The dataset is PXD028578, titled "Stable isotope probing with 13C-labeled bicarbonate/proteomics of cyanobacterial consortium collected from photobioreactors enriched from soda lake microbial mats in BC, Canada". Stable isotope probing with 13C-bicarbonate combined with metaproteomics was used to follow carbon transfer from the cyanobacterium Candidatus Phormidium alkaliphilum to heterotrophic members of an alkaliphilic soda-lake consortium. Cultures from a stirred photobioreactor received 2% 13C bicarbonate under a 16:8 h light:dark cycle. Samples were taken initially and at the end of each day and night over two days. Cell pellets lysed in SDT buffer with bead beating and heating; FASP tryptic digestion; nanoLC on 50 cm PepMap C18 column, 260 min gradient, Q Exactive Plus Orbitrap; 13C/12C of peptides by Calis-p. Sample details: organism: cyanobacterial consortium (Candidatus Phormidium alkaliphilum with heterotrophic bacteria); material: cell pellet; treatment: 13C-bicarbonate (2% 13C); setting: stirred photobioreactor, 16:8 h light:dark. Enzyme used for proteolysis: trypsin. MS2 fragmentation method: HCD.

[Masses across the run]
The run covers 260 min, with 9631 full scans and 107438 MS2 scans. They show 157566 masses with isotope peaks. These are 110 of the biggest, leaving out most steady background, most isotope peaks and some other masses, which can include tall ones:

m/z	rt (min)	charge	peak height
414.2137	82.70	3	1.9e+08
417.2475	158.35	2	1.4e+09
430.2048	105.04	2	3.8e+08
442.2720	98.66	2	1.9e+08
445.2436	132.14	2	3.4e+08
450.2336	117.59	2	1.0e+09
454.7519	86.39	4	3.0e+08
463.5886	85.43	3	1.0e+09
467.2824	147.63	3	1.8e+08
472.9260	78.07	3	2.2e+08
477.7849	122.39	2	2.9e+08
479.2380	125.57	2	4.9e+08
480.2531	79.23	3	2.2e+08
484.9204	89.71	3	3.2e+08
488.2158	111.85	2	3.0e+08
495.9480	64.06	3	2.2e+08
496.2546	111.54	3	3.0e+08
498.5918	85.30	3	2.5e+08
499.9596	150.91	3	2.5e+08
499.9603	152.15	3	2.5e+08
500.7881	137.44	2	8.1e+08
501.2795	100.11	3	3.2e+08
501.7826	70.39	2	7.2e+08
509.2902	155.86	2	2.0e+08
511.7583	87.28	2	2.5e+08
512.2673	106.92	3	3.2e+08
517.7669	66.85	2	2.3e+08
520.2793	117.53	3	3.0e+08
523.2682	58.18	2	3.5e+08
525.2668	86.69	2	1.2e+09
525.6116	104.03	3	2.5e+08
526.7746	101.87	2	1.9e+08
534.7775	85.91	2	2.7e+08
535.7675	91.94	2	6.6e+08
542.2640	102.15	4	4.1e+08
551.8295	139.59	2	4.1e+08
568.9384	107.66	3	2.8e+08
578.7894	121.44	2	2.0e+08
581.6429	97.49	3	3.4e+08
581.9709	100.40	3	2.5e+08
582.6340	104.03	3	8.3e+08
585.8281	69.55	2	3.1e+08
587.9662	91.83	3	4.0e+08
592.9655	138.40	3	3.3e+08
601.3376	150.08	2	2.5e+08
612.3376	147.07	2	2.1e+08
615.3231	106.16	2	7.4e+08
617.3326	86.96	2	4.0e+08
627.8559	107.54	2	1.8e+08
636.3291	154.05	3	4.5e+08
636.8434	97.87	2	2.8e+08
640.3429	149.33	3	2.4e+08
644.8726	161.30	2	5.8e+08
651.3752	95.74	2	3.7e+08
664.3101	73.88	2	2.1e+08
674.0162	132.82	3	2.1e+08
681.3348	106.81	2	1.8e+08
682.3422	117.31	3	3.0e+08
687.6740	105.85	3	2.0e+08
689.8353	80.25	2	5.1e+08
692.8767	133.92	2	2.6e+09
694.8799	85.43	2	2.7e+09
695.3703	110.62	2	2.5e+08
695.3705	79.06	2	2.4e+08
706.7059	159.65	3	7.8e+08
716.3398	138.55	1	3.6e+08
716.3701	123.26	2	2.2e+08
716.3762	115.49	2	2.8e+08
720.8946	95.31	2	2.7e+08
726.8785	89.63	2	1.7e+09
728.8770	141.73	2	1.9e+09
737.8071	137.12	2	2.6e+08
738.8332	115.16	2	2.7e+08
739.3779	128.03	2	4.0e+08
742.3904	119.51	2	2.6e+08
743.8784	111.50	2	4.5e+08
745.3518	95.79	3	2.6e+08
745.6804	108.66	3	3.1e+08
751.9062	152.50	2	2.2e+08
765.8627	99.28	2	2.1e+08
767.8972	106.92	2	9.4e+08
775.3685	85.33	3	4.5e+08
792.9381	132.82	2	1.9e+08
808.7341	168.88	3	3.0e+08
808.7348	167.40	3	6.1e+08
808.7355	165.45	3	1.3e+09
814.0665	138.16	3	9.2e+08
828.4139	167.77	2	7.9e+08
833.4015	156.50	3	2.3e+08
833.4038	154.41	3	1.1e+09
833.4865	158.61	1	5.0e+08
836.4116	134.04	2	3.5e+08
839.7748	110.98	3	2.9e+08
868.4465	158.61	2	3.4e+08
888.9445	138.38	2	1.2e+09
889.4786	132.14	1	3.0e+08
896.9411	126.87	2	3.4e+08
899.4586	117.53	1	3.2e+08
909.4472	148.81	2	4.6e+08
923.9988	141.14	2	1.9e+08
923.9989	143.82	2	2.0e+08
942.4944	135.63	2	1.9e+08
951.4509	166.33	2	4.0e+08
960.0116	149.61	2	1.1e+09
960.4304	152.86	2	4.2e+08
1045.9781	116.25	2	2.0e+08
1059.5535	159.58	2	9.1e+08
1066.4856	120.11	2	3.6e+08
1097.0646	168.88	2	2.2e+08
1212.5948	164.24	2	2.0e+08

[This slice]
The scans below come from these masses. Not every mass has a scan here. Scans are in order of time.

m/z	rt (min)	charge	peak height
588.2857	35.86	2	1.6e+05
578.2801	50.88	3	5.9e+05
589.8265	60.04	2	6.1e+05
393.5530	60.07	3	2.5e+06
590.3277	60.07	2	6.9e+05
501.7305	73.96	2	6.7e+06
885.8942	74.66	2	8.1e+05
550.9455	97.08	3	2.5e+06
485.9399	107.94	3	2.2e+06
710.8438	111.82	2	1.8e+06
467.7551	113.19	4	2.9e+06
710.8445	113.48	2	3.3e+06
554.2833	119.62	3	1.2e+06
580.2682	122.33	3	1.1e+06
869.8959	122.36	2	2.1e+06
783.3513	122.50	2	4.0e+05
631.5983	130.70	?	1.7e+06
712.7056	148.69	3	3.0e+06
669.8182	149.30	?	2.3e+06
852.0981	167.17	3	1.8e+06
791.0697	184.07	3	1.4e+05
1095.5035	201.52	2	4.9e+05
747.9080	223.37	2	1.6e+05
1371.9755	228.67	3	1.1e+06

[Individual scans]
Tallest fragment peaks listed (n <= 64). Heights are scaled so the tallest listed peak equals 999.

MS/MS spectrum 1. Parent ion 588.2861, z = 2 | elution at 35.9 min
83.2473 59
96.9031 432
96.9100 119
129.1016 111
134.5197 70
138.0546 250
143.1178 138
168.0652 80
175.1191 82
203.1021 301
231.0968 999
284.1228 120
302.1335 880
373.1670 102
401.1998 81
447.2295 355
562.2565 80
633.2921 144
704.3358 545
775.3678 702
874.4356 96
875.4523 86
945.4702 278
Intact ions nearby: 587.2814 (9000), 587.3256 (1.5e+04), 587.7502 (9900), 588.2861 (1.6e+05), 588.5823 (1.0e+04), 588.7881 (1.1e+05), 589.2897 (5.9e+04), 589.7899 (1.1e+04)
Assignments: y1 +R (175.1191), y4 +SQG (447.2295), y5 +D (562.2565), y6 +A (633.2921), y7 +A (704.3358), y8 +A (775.3678), y9 +V (874.4356), y10 +A (945.4702), b2 +TE (231.0968), b3 +A (302.1335), b4 +V (401.1998), b3-H2O (284.1228), a2 (203.1021)
Rank 1: TEAVAAADSQGR - 0.99

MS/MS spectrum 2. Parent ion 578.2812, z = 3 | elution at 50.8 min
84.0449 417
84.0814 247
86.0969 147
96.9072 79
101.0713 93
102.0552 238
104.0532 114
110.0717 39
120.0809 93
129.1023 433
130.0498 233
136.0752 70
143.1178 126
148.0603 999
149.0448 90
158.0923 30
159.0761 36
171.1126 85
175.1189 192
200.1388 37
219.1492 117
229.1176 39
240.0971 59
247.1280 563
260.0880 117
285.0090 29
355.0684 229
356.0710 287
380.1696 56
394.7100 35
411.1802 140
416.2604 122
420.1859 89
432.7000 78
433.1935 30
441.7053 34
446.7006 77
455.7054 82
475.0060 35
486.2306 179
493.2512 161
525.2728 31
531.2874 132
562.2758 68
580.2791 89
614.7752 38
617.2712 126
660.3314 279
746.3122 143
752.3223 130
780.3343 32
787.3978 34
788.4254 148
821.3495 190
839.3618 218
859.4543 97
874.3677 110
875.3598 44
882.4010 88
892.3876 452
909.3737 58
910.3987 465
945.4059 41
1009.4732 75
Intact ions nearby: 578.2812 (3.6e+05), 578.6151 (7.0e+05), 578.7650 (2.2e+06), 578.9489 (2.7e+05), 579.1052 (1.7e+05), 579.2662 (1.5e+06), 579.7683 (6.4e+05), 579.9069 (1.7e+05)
Assignments: y1 +R (175.1189), y3 +LQ (416.2604), y4 +D (531.2874), y5 +E (660.3314), y6 +K (788.4254), y7 +A (859.4543), b4 (486.2306), b5 +M (617.2712), b6 +E (746.3122), b7 +Q (874.3677), b8 +A (945.4059), y1-NH3 (158.0923), imm. E-H2O (84.0449), imm. K-NH3 (84.0814), imm. L/I (86.0969), imm. Q (101.0713), imm. E (102.0552), imm. M (104.0532)
Rank 1: RAEEMEQAKEDLQR - 0.99

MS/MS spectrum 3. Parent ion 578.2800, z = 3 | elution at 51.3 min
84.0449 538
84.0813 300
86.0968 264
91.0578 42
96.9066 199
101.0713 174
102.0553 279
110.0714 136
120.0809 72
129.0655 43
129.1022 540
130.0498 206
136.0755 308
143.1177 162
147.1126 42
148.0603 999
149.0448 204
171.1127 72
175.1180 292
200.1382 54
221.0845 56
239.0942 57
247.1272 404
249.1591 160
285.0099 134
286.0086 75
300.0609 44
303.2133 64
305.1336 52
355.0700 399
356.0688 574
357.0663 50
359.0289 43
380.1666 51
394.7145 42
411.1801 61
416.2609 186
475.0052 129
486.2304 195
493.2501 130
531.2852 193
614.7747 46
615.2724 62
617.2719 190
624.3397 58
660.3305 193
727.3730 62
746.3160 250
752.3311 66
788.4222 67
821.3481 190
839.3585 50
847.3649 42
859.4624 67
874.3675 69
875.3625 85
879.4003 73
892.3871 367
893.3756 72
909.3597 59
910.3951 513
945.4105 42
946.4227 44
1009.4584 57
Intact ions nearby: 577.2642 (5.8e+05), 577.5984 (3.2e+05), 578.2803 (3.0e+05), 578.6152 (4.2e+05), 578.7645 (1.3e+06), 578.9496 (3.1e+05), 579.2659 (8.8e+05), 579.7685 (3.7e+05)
The same precursor as scan 2. Shared peaks include that scan's b7, b8, y1, y3, y4, y5, y6 and y7.
Assignments: y1 +R (175.1180), y3 +LQ (416.2609), y4 +D (531.2852), y5 +E (660.3305), y6 +K (788.4222), y6++ (394.7145), y7 +A (859.4624), b4 (486.2304), b5 +M (617.2719), b6 +E (746.3160), b7 +Q (874.3675), b8 +A (945.4105), imm. E-H2O (84.0449), imm. K-NH3 (84.0813), imm. L/I (86.0968), imm. Q (101.0713), imm. E (102.0553)
Rank 1: RAEEMEQAKEDLQR - 0.99

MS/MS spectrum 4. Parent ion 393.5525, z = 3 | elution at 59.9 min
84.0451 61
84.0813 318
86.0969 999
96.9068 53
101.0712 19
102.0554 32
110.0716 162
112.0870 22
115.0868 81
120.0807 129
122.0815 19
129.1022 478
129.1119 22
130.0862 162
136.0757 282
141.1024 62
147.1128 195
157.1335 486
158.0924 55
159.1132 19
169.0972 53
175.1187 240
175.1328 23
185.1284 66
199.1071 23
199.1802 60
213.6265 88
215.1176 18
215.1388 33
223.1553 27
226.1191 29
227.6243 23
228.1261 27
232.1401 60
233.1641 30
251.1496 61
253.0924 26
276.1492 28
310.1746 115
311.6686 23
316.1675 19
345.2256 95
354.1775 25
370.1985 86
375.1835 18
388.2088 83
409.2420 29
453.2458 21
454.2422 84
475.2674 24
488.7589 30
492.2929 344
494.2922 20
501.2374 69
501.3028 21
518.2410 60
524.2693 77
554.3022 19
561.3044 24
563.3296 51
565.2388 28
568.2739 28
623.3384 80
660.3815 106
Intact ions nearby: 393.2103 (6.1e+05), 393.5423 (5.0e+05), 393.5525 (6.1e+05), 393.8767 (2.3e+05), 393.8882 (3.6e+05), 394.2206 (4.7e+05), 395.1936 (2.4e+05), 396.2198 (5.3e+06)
Assignments: y1 +K (147.1128), y2 +Y (310.1746), y3 +V (409.2420), y4 +D (524.2693), y5 +V (623.3384), y9++ (554.3022), b2 +AL (185.1284), y1-H2O (129.1022), y1-NH3 (130.0862), y8-H2O++ (488.7589), a2 (157.1335), imm. E-H2O (84.0451), imm. K-NH3 (84.0813), imm. L/I (86.0969), imm. E (102.0554), imm. Y (136.0757)
Rank 1: ALENKVDVYK - 0.99

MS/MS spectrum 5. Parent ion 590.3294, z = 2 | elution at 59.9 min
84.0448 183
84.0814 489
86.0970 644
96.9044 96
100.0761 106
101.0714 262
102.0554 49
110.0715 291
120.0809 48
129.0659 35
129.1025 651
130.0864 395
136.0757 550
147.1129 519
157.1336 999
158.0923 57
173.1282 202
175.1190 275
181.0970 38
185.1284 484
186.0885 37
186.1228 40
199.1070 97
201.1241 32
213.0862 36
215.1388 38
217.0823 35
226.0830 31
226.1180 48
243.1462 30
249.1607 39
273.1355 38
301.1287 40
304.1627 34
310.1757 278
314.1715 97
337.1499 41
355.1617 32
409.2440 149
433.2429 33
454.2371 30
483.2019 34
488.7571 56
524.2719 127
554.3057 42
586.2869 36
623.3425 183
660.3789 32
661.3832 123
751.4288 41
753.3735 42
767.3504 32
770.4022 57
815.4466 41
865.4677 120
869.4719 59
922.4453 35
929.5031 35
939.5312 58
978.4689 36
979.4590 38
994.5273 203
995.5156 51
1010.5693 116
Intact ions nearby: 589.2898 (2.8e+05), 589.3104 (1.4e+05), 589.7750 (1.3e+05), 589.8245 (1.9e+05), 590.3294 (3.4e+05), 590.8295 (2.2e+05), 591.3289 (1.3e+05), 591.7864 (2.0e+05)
Assignments: y1 +K (147.1129), y2 +Y (310.1757), y3 +V (409.2440), y4 +D (524.2719), y5 +V (623.3425), y6 +K (751.4288), y7++ +N (433.2429), y8 +E (994.5273), y9++ +L (554.3057), b2 +AL (185.1284), b3 +E (314.1715), b7 (770.4022), b8 +V (869.4719), y1-H2O (129.1025), y1-NH3 (130.0864), y8-H2O++ (488.7571), b7-NH3 (753.3735), a2 (157.1336), int(NK) (243.1462), imm. E-H2O (84.0448), imm. K-NH3 (84.0814), imm. L/I (86.0970), imm. E (102.0554), imm. Y (136.0757)
Rank 1: ALENKVDVYK as its M+1 isotope - 0.99

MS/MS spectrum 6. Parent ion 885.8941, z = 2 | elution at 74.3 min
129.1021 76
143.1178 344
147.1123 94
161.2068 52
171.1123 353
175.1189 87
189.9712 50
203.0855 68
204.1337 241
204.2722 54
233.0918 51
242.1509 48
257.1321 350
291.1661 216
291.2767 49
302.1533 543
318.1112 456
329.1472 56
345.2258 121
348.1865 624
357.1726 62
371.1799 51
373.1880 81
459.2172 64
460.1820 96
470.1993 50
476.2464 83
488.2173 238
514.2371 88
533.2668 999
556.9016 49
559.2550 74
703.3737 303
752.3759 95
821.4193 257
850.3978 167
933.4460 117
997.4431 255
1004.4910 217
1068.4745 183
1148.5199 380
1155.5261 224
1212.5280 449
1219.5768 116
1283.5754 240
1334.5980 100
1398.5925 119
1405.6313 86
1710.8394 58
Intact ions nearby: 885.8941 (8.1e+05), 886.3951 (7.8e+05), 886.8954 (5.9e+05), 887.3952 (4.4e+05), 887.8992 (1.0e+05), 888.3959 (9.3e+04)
Assignments: y1 +K (147.1123), y2 +G (204.1337), y3 +S (291.1661), y4 +G (348.1865), y5 +Q (476.2464), y6 +G (533.2668), y8 +GI (703.3737), y9 +M[+15.9949] (850.3978), y10 +M[+15.9949] (997.4431), y11 +A (1068.4745), y12 +S (1155.5261), y13 +G (1212.5280), y14 +A (1283.5754), y15 +D (1398.5925), b2 +AV (171.1123), b3 +M (302.1533), b4 +A (373.1880), b5 +D (488.2173), b6 +A (559.2550), y1-H2O (129.1021), y5-NH3 (459.2172), y10-CH4SO (933.4460), y14-CH4SO (1219.5768), y15-CH4SO (1334.5980), y16-CH4SO (1405.6313), b5-H2O (470.1993), a2 (143.1178), int(MA) (203.0855), int(MAD) (318.1112)
Rank 1: AVMADAGSAM[+15.9949]M[+15.9949]GIGQGSGK - 0.99

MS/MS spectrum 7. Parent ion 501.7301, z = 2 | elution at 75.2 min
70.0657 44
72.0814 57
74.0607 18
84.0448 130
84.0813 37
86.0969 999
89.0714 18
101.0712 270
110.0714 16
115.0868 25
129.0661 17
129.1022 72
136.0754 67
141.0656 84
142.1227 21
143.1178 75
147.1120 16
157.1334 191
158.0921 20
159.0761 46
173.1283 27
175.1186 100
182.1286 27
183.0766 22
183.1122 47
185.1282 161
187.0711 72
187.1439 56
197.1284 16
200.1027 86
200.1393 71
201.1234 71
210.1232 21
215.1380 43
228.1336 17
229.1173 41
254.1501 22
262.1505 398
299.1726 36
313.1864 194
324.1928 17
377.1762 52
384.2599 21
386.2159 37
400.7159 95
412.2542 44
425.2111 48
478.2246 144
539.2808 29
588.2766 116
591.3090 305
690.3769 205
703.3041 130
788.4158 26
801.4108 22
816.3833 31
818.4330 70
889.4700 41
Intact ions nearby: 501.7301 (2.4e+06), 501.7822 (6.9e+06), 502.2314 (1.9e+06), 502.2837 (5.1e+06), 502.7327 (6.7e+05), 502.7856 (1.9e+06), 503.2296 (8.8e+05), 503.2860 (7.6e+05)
Assignments: y1 +R (175.1186), y3 +SY (425.2111), y4 +Y (588.2766), y5 +D (703.3041), y6 +I (816.3833), b2 +AD (187.0711), y1-NH3 (158.0921), a2 (159.0761), imm. L/I (86.0969), imm. Y (136.0754)
Rank 1: ADIDYSYR - 0.99
Probably co-isolated: IAQVLTDSR, charge 2, m/z 501.78; its peaks: b2 (185.1282), y2 (262.1505), b3 (313.1864), y3 (377.1762), b4 (412.2542), y4 (478.2246), y5 (591.3090), y6 (690.3769), y7 (818.4330), y8 (889.4700)

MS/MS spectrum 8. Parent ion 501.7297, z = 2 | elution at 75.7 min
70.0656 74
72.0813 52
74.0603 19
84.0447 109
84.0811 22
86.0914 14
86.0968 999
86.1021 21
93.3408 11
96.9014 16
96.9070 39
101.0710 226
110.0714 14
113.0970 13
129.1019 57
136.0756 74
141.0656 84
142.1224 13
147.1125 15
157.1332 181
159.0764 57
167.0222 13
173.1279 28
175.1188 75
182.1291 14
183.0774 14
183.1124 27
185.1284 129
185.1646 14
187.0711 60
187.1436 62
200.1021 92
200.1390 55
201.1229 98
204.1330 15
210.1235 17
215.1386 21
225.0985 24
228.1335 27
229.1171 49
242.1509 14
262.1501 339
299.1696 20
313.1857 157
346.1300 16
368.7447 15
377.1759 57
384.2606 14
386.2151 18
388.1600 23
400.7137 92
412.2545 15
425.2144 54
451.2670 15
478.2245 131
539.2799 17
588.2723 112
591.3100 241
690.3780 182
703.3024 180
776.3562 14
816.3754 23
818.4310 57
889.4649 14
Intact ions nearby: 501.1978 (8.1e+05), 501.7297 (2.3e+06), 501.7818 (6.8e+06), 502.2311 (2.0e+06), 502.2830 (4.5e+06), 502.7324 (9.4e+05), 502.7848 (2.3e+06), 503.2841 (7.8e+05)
Same precursor as scan 7. Shared peaks include scan 7's b2, y1, y3, y4 and y5.
Assignments: y1 +R (175.1188), y3 +SY (425.2144), y4 +Y (588.2723), y5 +D (703.3024), b2 +AD (187.0711), a2 (159.0764), imm. L/I (86.0968), imm. Y (136.0756)
Rank 1: ADIDYSYR - 0.98
Probably co-isolated: IAQVLTDSR, charge 2, m/z 501.78; its peaks: b2 (185.1284), y2 (262.1501), b3 (313.1857), y3 (377.1759), b4 (412.2545), y4 (478.2245), y5 (591.3100), y6 (690.3780), y7 (818.4310)

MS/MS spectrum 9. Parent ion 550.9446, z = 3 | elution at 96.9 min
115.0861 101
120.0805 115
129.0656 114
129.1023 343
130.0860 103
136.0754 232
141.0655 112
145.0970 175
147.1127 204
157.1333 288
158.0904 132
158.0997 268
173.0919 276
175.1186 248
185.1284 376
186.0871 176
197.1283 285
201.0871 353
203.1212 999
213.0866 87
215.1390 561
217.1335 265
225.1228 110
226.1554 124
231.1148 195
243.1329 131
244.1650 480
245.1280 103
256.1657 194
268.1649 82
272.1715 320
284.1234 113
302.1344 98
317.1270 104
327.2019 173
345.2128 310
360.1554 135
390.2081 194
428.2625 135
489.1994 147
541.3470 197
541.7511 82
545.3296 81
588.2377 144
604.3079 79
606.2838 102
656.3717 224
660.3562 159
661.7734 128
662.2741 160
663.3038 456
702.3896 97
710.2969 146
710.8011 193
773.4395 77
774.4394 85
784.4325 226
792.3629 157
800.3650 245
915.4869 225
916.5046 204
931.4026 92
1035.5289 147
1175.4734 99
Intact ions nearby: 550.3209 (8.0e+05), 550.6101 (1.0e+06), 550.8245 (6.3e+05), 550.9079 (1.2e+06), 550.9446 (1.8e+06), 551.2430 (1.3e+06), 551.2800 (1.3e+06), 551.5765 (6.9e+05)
Assignments: y1 +K (147.1127), y2 +P (244.1650), y9 (1035.5289), y11++ +TA (604.3079), b2 +EL (243.1329), y1-H2O (129.1023), y1-NH3 (130.0860), y2-H2O (226.1554), b2-H2O (225.1228), a2 (215.1390), imm. Y (136.0754)
Rank 1: ELAETAGGTYYHLPK as its M+1 isotope - 0.90

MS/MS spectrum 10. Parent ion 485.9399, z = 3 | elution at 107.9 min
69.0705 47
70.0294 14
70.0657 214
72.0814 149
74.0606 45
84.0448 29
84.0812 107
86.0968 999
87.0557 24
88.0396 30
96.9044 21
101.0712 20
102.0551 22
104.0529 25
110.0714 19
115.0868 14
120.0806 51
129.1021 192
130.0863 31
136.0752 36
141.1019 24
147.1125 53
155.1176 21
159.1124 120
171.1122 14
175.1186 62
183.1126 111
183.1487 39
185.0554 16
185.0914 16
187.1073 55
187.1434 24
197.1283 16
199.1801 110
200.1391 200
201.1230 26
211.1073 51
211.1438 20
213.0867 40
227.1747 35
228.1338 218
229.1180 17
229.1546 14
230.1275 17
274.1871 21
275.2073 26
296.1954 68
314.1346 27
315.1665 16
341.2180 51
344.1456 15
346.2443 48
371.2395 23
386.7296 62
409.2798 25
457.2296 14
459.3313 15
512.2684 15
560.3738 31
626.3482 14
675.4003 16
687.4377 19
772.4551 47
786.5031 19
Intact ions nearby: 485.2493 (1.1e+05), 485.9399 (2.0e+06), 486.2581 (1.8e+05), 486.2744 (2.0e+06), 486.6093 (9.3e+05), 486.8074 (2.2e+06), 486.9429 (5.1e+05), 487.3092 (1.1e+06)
Assignments: y1 +K (147.1125), y1++ (74.0606), y2 +K (275.2073), y3 +A (346.2443), y4 +I (459.3313), y5 +T (560.3738), y6 +D (675.4003), y7 +P (772.4551), y7++ (386.7296), b2 +IN (228.1338), b3 +L (341.2180), y1-H2O (129.1021), y1-NH3 (130.0863), b2-NH3 (211.1073), a2 (200.1391), int(DP-CO) (185.0914), int(LL-CO) (199.1801), int(LD-CO) (201.1230), int(DP) (213.0867), int(LL) (227.1747), int(LD) (229.1180), int(PDT) (314.1346), int(LDD) (344.1456), int(LLDD) (457.2296), int(PDTIAK) (626.3482), imm. P (70.0657), imm. K-NH3 (84.0812), imm. L/I (86.0968), imm. N (87.0557), imm. D (88.0396)
Rank 1: INLLDDPDTIAKK - 0.99

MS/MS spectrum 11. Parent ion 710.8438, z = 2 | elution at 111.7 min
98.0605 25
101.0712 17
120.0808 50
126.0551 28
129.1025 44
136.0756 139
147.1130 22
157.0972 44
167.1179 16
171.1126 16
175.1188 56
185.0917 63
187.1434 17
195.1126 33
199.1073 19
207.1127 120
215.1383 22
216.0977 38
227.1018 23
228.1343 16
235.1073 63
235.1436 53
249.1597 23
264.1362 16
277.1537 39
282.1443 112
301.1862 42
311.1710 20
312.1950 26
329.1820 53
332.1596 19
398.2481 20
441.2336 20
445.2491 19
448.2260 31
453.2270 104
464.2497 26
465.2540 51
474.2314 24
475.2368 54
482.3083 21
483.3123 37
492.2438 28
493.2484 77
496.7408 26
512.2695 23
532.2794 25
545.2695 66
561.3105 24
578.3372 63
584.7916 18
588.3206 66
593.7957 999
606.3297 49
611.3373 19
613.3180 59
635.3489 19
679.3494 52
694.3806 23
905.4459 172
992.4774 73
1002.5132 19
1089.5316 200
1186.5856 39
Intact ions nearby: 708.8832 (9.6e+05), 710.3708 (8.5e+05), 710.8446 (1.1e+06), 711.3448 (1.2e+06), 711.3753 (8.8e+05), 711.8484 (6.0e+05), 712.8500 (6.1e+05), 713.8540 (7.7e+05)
Assignments: y1 +R (175.1188), y4 +AQA (445.2491), y5 +S (532.2794), y6 +F (679.3494), y8 +PE (905.4459), y8++ (453.2270), y9 +S (992.4774), y9++ (496.7408), y10 +P (1089.5316), y10++ (545.2695), y11 +P (1186.5856), y11++ (593.7957), b2 +SF (235.1073), b3 +P (332.1596), y11-H2O++ (584.7916), a2 (207.1127), int(PS-CO) (157.0972), int(PP-CO) (167.1179), int(PS) (185.0917), int(PP) (195.1126), int(PE-CO) (199.1073), int(PE) (227.1018), int(PPS-H2O) (264.1362), int(PPS) (282.1443), imm. Q (101.0712), imm. F (120.0808)
Rank 1: SFPPSPEFSAQAR - 0.99

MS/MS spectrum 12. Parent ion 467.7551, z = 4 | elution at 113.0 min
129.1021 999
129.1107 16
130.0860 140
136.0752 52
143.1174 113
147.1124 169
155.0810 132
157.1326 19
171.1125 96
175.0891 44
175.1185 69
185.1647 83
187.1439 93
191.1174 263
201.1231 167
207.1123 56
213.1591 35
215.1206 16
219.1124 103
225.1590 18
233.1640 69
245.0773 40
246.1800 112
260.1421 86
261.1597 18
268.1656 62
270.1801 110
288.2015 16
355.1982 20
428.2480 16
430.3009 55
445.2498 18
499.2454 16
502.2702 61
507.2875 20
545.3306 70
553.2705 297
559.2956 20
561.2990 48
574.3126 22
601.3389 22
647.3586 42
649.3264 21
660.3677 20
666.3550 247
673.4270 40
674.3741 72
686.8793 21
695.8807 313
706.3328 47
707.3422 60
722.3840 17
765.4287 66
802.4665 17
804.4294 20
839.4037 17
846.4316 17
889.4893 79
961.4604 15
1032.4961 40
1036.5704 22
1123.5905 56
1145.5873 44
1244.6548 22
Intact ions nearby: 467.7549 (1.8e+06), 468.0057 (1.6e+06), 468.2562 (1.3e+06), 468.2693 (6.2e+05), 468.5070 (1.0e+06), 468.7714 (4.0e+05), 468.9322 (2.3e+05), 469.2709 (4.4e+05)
Assignments: no ion series assigned
Rank 1: no confident match

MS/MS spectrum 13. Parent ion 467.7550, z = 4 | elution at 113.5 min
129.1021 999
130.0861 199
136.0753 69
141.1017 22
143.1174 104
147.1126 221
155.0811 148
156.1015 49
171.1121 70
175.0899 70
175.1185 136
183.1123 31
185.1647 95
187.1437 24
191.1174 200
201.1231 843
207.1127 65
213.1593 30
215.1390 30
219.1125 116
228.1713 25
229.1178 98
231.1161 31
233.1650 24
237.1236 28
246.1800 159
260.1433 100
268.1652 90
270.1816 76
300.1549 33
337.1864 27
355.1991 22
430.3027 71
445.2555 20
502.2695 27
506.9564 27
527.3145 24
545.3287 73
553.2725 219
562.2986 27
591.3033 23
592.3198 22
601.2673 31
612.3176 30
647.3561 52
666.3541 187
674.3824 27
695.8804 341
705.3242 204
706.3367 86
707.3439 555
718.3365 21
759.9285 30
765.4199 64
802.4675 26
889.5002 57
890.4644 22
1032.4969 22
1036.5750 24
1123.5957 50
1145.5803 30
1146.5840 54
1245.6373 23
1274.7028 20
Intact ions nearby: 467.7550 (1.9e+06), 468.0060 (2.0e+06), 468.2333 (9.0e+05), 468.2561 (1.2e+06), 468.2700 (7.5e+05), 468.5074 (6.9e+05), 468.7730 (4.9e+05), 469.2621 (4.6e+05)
Assignments: no ion series assigned
Rank 1: unidentified

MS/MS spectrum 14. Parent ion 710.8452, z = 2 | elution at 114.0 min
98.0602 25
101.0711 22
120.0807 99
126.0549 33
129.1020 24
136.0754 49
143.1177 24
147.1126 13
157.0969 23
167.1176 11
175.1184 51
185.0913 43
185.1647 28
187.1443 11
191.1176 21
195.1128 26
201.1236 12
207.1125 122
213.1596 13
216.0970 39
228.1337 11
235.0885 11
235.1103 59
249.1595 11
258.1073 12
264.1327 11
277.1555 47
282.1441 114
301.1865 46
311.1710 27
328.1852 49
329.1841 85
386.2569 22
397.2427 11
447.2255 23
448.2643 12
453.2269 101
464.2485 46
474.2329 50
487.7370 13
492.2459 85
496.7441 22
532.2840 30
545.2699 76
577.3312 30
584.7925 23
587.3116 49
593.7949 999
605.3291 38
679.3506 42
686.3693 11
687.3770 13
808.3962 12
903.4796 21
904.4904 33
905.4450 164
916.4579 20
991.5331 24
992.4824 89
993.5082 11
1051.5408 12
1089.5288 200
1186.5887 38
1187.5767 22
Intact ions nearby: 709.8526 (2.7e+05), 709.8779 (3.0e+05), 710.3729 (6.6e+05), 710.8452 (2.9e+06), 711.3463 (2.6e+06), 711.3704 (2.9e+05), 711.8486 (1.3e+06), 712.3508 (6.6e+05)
Same precursor as scan 11, but 2 min later. Recurring here: scan 11's y8, y8++, y9, y9++, y10, y10++, y11 and y11++.
Assignments: y1 +R (175.1184), y5 (532.2840), y6 +F (679.3506), y7 +E (808.3962), y8 +P (905.4450), y8++ (453.2269), y9 +S (992.4824), y9++ (496.7441), y10 +P (1089.5288), y10++ (545.2699), y11 +P (1186.5887), y11++ (593.7949), b2 +SF (235.1103), y9-H2O++ (487.7370), y11-H2O++ (584.7925), a2 (207.1125), int(PS-CO) (157.0969), int(PP-CO) (167.1176), int(PS) (185.0913), int(PP) (195.1128), int(PPS-H2O) (264.1327), int(PPS) (282.1441), imm. Q (101.0711), imm. F (120.0807)
Rank 1: SFPPSPEFSAQAR - 0.99

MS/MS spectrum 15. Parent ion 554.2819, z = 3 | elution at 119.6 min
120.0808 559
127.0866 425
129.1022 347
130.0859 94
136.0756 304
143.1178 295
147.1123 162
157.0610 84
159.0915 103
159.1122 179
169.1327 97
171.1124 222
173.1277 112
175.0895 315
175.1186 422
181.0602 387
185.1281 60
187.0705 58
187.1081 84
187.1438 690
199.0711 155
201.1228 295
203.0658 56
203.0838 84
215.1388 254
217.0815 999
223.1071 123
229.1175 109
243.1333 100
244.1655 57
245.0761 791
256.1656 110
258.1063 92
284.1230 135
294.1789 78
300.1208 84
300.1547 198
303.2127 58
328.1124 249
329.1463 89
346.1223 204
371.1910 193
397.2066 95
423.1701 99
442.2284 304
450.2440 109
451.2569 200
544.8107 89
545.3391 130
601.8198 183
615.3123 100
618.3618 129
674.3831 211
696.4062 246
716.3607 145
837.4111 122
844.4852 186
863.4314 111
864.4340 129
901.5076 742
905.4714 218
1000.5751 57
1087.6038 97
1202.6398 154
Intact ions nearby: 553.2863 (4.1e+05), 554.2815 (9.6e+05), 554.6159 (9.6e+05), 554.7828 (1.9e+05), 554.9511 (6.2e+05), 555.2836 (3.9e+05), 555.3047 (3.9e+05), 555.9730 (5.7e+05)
Assignments: y1 +R (175.1186), y2 +K (303.2127), y4 +EL (545.3391), y5 +E (674.3831), y7 +GL (844.4852), y8 +G (901.5076), y8++ (451.2569), y9 +V (1000.5751), y10 +S (1087.6038), y11 +D (1202.6398), y11++ (601.8198), b2 +DE (245.0761), b3 +T (346.1223), b3-H2O (328.1124), a2 (217.0815), int(GLE) (300.1547)
Rank 1: DETIDSVGGLEELKR - 0.99

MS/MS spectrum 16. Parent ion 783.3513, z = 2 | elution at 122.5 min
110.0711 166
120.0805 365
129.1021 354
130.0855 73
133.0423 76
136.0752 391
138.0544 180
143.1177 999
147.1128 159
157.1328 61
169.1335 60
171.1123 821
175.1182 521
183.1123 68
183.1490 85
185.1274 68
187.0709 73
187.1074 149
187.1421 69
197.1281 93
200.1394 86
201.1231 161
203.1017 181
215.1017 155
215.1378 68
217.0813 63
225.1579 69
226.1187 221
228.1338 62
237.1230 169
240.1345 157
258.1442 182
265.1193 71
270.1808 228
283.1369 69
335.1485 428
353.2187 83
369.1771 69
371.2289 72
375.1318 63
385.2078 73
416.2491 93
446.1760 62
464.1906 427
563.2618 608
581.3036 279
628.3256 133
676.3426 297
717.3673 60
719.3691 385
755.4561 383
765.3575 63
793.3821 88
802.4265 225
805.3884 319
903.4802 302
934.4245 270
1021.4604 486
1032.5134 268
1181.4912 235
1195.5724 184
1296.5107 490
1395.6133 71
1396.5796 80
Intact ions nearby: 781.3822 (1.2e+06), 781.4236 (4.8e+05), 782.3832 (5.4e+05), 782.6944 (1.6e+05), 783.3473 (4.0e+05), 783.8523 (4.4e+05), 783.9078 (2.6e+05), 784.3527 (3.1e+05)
Assignments: y1 +R (175.1182), y2 +C[+57.0215] (335.1485), y3 +E (464.1906), y4 +V (563.2618), y5 +I (676.3426), y6 +E (805.3884), y7 +E (934.4245), y8 +S (1021.4604), y9 +C[+57.0215] (1181.4912), y10 +D (1296.5107), b2 +GI (171.1123), b3 +V (270.1808), b4 +D (385.2078), y3-H2O (446.1760), a2 (143.1177), int(VD-CO) (187.1074), int(VD) (215.1017), int(SE) (217.0813), int(VDC[+57.0215]) (375.1318), imm. C(cam) (133.0423)
Rank 1: GIVDC[+57.0215]SEEIVEC[+57.0215]R - 0.99

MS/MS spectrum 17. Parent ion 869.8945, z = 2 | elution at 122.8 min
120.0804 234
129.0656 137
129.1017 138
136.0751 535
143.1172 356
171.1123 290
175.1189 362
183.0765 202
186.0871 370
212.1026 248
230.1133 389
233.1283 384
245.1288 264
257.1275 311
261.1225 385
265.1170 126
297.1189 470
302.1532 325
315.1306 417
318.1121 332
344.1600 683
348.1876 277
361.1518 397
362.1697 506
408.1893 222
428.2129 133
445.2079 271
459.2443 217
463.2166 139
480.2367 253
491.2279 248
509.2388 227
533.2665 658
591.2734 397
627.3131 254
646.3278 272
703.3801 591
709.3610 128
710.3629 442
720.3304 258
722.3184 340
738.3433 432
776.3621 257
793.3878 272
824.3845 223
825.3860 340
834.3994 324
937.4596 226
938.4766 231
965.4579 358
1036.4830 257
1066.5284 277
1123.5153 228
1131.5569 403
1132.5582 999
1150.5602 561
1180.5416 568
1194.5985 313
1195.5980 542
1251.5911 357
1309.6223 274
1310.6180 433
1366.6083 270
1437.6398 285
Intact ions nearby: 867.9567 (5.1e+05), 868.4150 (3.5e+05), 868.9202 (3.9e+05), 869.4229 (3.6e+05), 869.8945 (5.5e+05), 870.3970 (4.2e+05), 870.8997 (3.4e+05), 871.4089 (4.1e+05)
Compared with scan 6, this peptide measures about 32.00 Da lighter. Shared peaks include scan 6's b2, b3, y4, y6 and y8. Moved by the same mass: that scan's y10 to 965.4579, y11 to 1036.4830, y12 to 1123.5153, y13 to 1180.5416, y14 to 1251.5911.
Assignments: y4 (348.1876), y6 +GQ (533.2665), y8 +GI (703.3801), y10 +MM (965.4579), y11 +A (1036.4830), y12 +S (1123.5153), y13 +G (1180.5416), y14 +A (1251.5911), y15 +D (1366.6083), y16 +A (1437.6398), b2 +AV (171.1123), b3 +M (302.1532), y1-H2O (129.1017), y18-H2O++ (825.3860), a2 (143.1172), int(ADAG) (315.1306), int(MAD) (318.1121)
Rank 1: AVMADAGSAMMGIGQGSGK - 0.90

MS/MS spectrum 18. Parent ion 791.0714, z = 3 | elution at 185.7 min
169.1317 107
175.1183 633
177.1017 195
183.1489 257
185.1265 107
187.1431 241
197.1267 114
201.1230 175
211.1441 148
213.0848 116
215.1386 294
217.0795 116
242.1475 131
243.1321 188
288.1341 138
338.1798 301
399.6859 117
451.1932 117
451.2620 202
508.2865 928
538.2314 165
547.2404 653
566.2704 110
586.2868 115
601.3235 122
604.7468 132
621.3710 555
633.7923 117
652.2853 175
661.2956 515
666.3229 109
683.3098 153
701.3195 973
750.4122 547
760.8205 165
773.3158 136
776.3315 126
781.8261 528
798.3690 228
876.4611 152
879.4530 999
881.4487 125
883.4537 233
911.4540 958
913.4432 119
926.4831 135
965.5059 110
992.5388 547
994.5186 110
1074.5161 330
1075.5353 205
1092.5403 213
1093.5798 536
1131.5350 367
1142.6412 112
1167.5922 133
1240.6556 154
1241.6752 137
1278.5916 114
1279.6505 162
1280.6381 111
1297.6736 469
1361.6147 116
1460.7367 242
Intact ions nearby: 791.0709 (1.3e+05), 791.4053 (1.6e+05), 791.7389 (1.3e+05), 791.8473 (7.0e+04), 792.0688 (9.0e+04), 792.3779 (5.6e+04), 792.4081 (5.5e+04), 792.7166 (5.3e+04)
Assignments: y1 +R (175.1183), y2 +Y (338.1798), y3 +L (451.2620), y4 +G (508.2865), y5 +I (621.3710), y6 +E (750.4122), y7 +E (879.4530), y8 +L (992.5388), y9 +T (1093.5798), y10 +F (1240.6556), y11 +G (1297.6736), y12 +Y (1460.7367), b5 (586.2868), b6 +D (701.3195), b7 +P (798.3690), b7++ (399.6859), b8 +I (911.4540), b9 +Y (1074.5161), b10 +G (1131.5350), b10++ (566.2704), b11 +F (1278.5916), y11-H2O (1279.6505), y11-NH3 (1280.6381), b6-H2O (683.3098), a8 (883.4537), int(PI-CO) (183.1489), int(TL-CO) (187.1431), int(TL-H2O) (197.1267), int(PI) (211.1441), int(DP) (213.0848), int(TL) (215.1386), int(SE) (217.0795), int(LE) (243.1321)
Rank 1: VRSENDPIYGFTLEEIGLYR - 0.99

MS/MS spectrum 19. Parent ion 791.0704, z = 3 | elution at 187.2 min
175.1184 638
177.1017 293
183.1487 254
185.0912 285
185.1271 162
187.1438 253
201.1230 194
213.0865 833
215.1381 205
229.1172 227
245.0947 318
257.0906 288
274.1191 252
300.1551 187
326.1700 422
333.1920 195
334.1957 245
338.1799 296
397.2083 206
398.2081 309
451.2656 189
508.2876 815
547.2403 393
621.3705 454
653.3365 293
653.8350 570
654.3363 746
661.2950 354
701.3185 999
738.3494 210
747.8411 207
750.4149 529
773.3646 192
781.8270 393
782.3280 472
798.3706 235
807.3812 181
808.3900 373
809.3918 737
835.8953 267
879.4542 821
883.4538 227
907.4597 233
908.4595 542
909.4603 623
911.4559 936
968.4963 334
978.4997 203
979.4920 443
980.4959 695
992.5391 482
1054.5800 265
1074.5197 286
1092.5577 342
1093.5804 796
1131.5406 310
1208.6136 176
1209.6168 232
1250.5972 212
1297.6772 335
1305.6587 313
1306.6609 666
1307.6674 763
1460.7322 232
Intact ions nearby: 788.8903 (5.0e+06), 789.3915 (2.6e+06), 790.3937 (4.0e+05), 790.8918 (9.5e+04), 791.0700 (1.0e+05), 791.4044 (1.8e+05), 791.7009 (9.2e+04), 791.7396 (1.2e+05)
The same precursor as scan 18. Shared peaks include that scan's y4, y5, y6, y7, y8, y9, y11 and y12.
Assignments: y1 +R (175.1184), y2 +Y (338.1799), y3 +L (451.2656), y4 +G (508.2876), y5 +I (621.3705), y6 +E (750.4149), y7 +E (879.4542), y8 +L (992.5391), y9 +T (1093.5804), y11 +GF (1297.6772), y12 +Y (1460.7322), b6 (701.3185), b7 +P (798.3706), b8 +I (911.4559), b9 +Y (1074.5197), b10 +G (1131.5406), int(EIG) (300.1551), int(DPI) (326.1700)
Rank 1: VRSENDPIYGFTLEEIGLYR - 0.99

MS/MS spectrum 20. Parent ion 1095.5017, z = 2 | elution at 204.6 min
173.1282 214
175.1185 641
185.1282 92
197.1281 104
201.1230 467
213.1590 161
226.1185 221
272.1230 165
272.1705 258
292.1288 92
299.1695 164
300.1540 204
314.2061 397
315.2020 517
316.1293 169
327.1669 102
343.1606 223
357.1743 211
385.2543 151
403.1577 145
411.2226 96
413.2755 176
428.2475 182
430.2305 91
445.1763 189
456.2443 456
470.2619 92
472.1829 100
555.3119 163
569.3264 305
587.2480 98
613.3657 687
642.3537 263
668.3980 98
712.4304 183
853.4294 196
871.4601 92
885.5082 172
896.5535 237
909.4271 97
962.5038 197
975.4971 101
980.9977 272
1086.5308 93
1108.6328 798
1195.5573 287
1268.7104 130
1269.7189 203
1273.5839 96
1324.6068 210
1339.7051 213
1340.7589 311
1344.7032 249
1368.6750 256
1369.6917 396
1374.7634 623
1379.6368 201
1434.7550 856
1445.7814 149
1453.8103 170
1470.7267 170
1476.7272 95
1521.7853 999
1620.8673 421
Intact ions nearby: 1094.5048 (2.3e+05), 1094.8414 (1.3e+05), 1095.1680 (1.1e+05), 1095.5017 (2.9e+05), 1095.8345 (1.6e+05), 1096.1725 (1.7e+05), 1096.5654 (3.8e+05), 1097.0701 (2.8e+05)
Assignments: y1 +R (175.1185), y11 (1195.5573), y12 +E (1324.6068), b3 +GSF (292.1288), b13 (1379.6368)
Rank 1: GSFFEANLEGVDLTDSFADR - 0.40

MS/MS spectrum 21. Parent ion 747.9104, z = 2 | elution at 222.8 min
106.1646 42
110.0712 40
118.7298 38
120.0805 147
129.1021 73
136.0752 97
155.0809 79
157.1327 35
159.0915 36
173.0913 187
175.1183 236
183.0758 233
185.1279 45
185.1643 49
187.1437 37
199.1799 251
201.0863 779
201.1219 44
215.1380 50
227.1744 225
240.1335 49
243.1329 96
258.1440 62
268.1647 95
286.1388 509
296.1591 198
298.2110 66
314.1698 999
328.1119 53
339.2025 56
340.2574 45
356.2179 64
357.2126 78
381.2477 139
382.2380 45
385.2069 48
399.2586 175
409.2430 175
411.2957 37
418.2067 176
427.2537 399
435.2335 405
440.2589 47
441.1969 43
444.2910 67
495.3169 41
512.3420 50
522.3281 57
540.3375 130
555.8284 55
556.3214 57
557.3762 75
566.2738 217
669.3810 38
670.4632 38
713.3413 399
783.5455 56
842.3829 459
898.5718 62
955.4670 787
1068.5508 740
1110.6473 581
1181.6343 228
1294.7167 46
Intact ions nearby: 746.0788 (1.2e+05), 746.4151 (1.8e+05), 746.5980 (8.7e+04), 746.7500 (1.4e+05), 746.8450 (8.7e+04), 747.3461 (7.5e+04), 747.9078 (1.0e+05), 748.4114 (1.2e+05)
Assignments: y1 +R (175.1183), y3 +PY (435.2335), y4 +M (566.2738), y5 +F (713.3413), y6 +E (842.3829), y7 +L (955.4670), y8 +I (1068.5508), y9 +I (1181.6343), y10 +L (1294.7167), b2 +EA (201.0863), b3 +L (314.1698), b4 +I (427.2537), b5 +I (540.3375), y3-NH3 (418.2067), b2-H2O (183.0758), b3-H2O (296.1591), b4-H2O (409.2430), b5-H2O (522.3281), a2 (173.0913), a4 (399.2586), a5 (512.3420), int(AL-CO) (157.1327), int(AL) (185.1279), int(LI-CO) (199.1799), int(LE-CO) (215.1380), int(LI) (227.1744), int(LE) (243.1329), int(ALI) (298.2110), int(LII) (340.2574), int(ILE) (356.2179), int(ALII) (411.2957), imm. F (120.0805), imm. Y (136.0752)
Rank 1: EALIILEFMPYR - 0.90

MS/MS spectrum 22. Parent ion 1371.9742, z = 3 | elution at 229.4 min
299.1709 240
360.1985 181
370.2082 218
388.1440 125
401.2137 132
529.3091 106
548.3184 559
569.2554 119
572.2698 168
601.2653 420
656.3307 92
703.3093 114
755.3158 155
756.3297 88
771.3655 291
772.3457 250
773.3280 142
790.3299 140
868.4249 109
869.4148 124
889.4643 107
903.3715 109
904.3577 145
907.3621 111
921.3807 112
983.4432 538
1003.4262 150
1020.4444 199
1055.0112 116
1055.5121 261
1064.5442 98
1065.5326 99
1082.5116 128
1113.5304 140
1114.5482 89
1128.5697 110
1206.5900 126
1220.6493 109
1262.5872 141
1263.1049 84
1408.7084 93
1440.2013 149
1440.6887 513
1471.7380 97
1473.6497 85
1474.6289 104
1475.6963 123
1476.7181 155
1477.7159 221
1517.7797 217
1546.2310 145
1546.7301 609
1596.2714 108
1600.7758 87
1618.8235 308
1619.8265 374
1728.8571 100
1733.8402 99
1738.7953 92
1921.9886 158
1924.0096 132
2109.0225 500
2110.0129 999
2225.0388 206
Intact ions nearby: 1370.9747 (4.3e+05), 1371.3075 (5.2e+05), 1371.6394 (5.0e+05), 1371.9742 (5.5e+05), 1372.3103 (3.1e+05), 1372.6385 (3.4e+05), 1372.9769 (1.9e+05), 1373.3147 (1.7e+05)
Assignments: no ion series assigned
Rank 1: unidentified

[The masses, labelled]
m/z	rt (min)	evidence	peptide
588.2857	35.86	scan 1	TEAVAAADSQGR
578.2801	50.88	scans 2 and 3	RAEEMEQAKEDLQR
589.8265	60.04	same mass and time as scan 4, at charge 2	ALENKVDVYK
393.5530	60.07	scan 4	ALENKVDVYK
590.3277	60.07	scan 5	ALENKVDVYK as its M+1 isotope
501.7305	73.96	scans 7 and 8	ADIDYSYR
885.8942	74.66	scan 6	AVMADAGSAM[+15.9949]M[+15.9949]GIGQGSGK
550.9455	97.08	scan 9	ELAETAGGTYYHLPK as its M+1 isotope
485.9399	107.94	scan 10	INLLDDPDTIAKK
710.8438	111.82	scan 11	SFPPSPEFSAQAR
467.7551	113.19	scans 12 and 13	unknown
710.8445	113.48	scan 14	SFPPSPEFSAQAR
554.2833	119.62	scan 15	DETIDSVGGLEELKR
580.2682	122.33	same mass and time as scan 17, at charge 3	AVMADAGSAMMGIGQGSGK
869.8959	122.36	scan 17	AVMADAGSAMMGIGQGSGK
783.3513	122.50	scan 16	GIVDC[+57.0215]SEEIVEC[+57.0215]R
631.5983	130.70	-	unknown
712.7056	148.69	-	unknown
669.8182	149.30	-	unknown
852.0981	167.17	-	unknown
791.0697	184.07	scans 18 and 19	VRSENDPIYGFTLEEIGLYR
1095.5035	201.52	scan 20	GSFFEANLEGVDLTDSFADR (only a guess)
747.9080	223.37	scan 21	EALIILEFMPYR
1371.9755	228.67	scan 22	unknown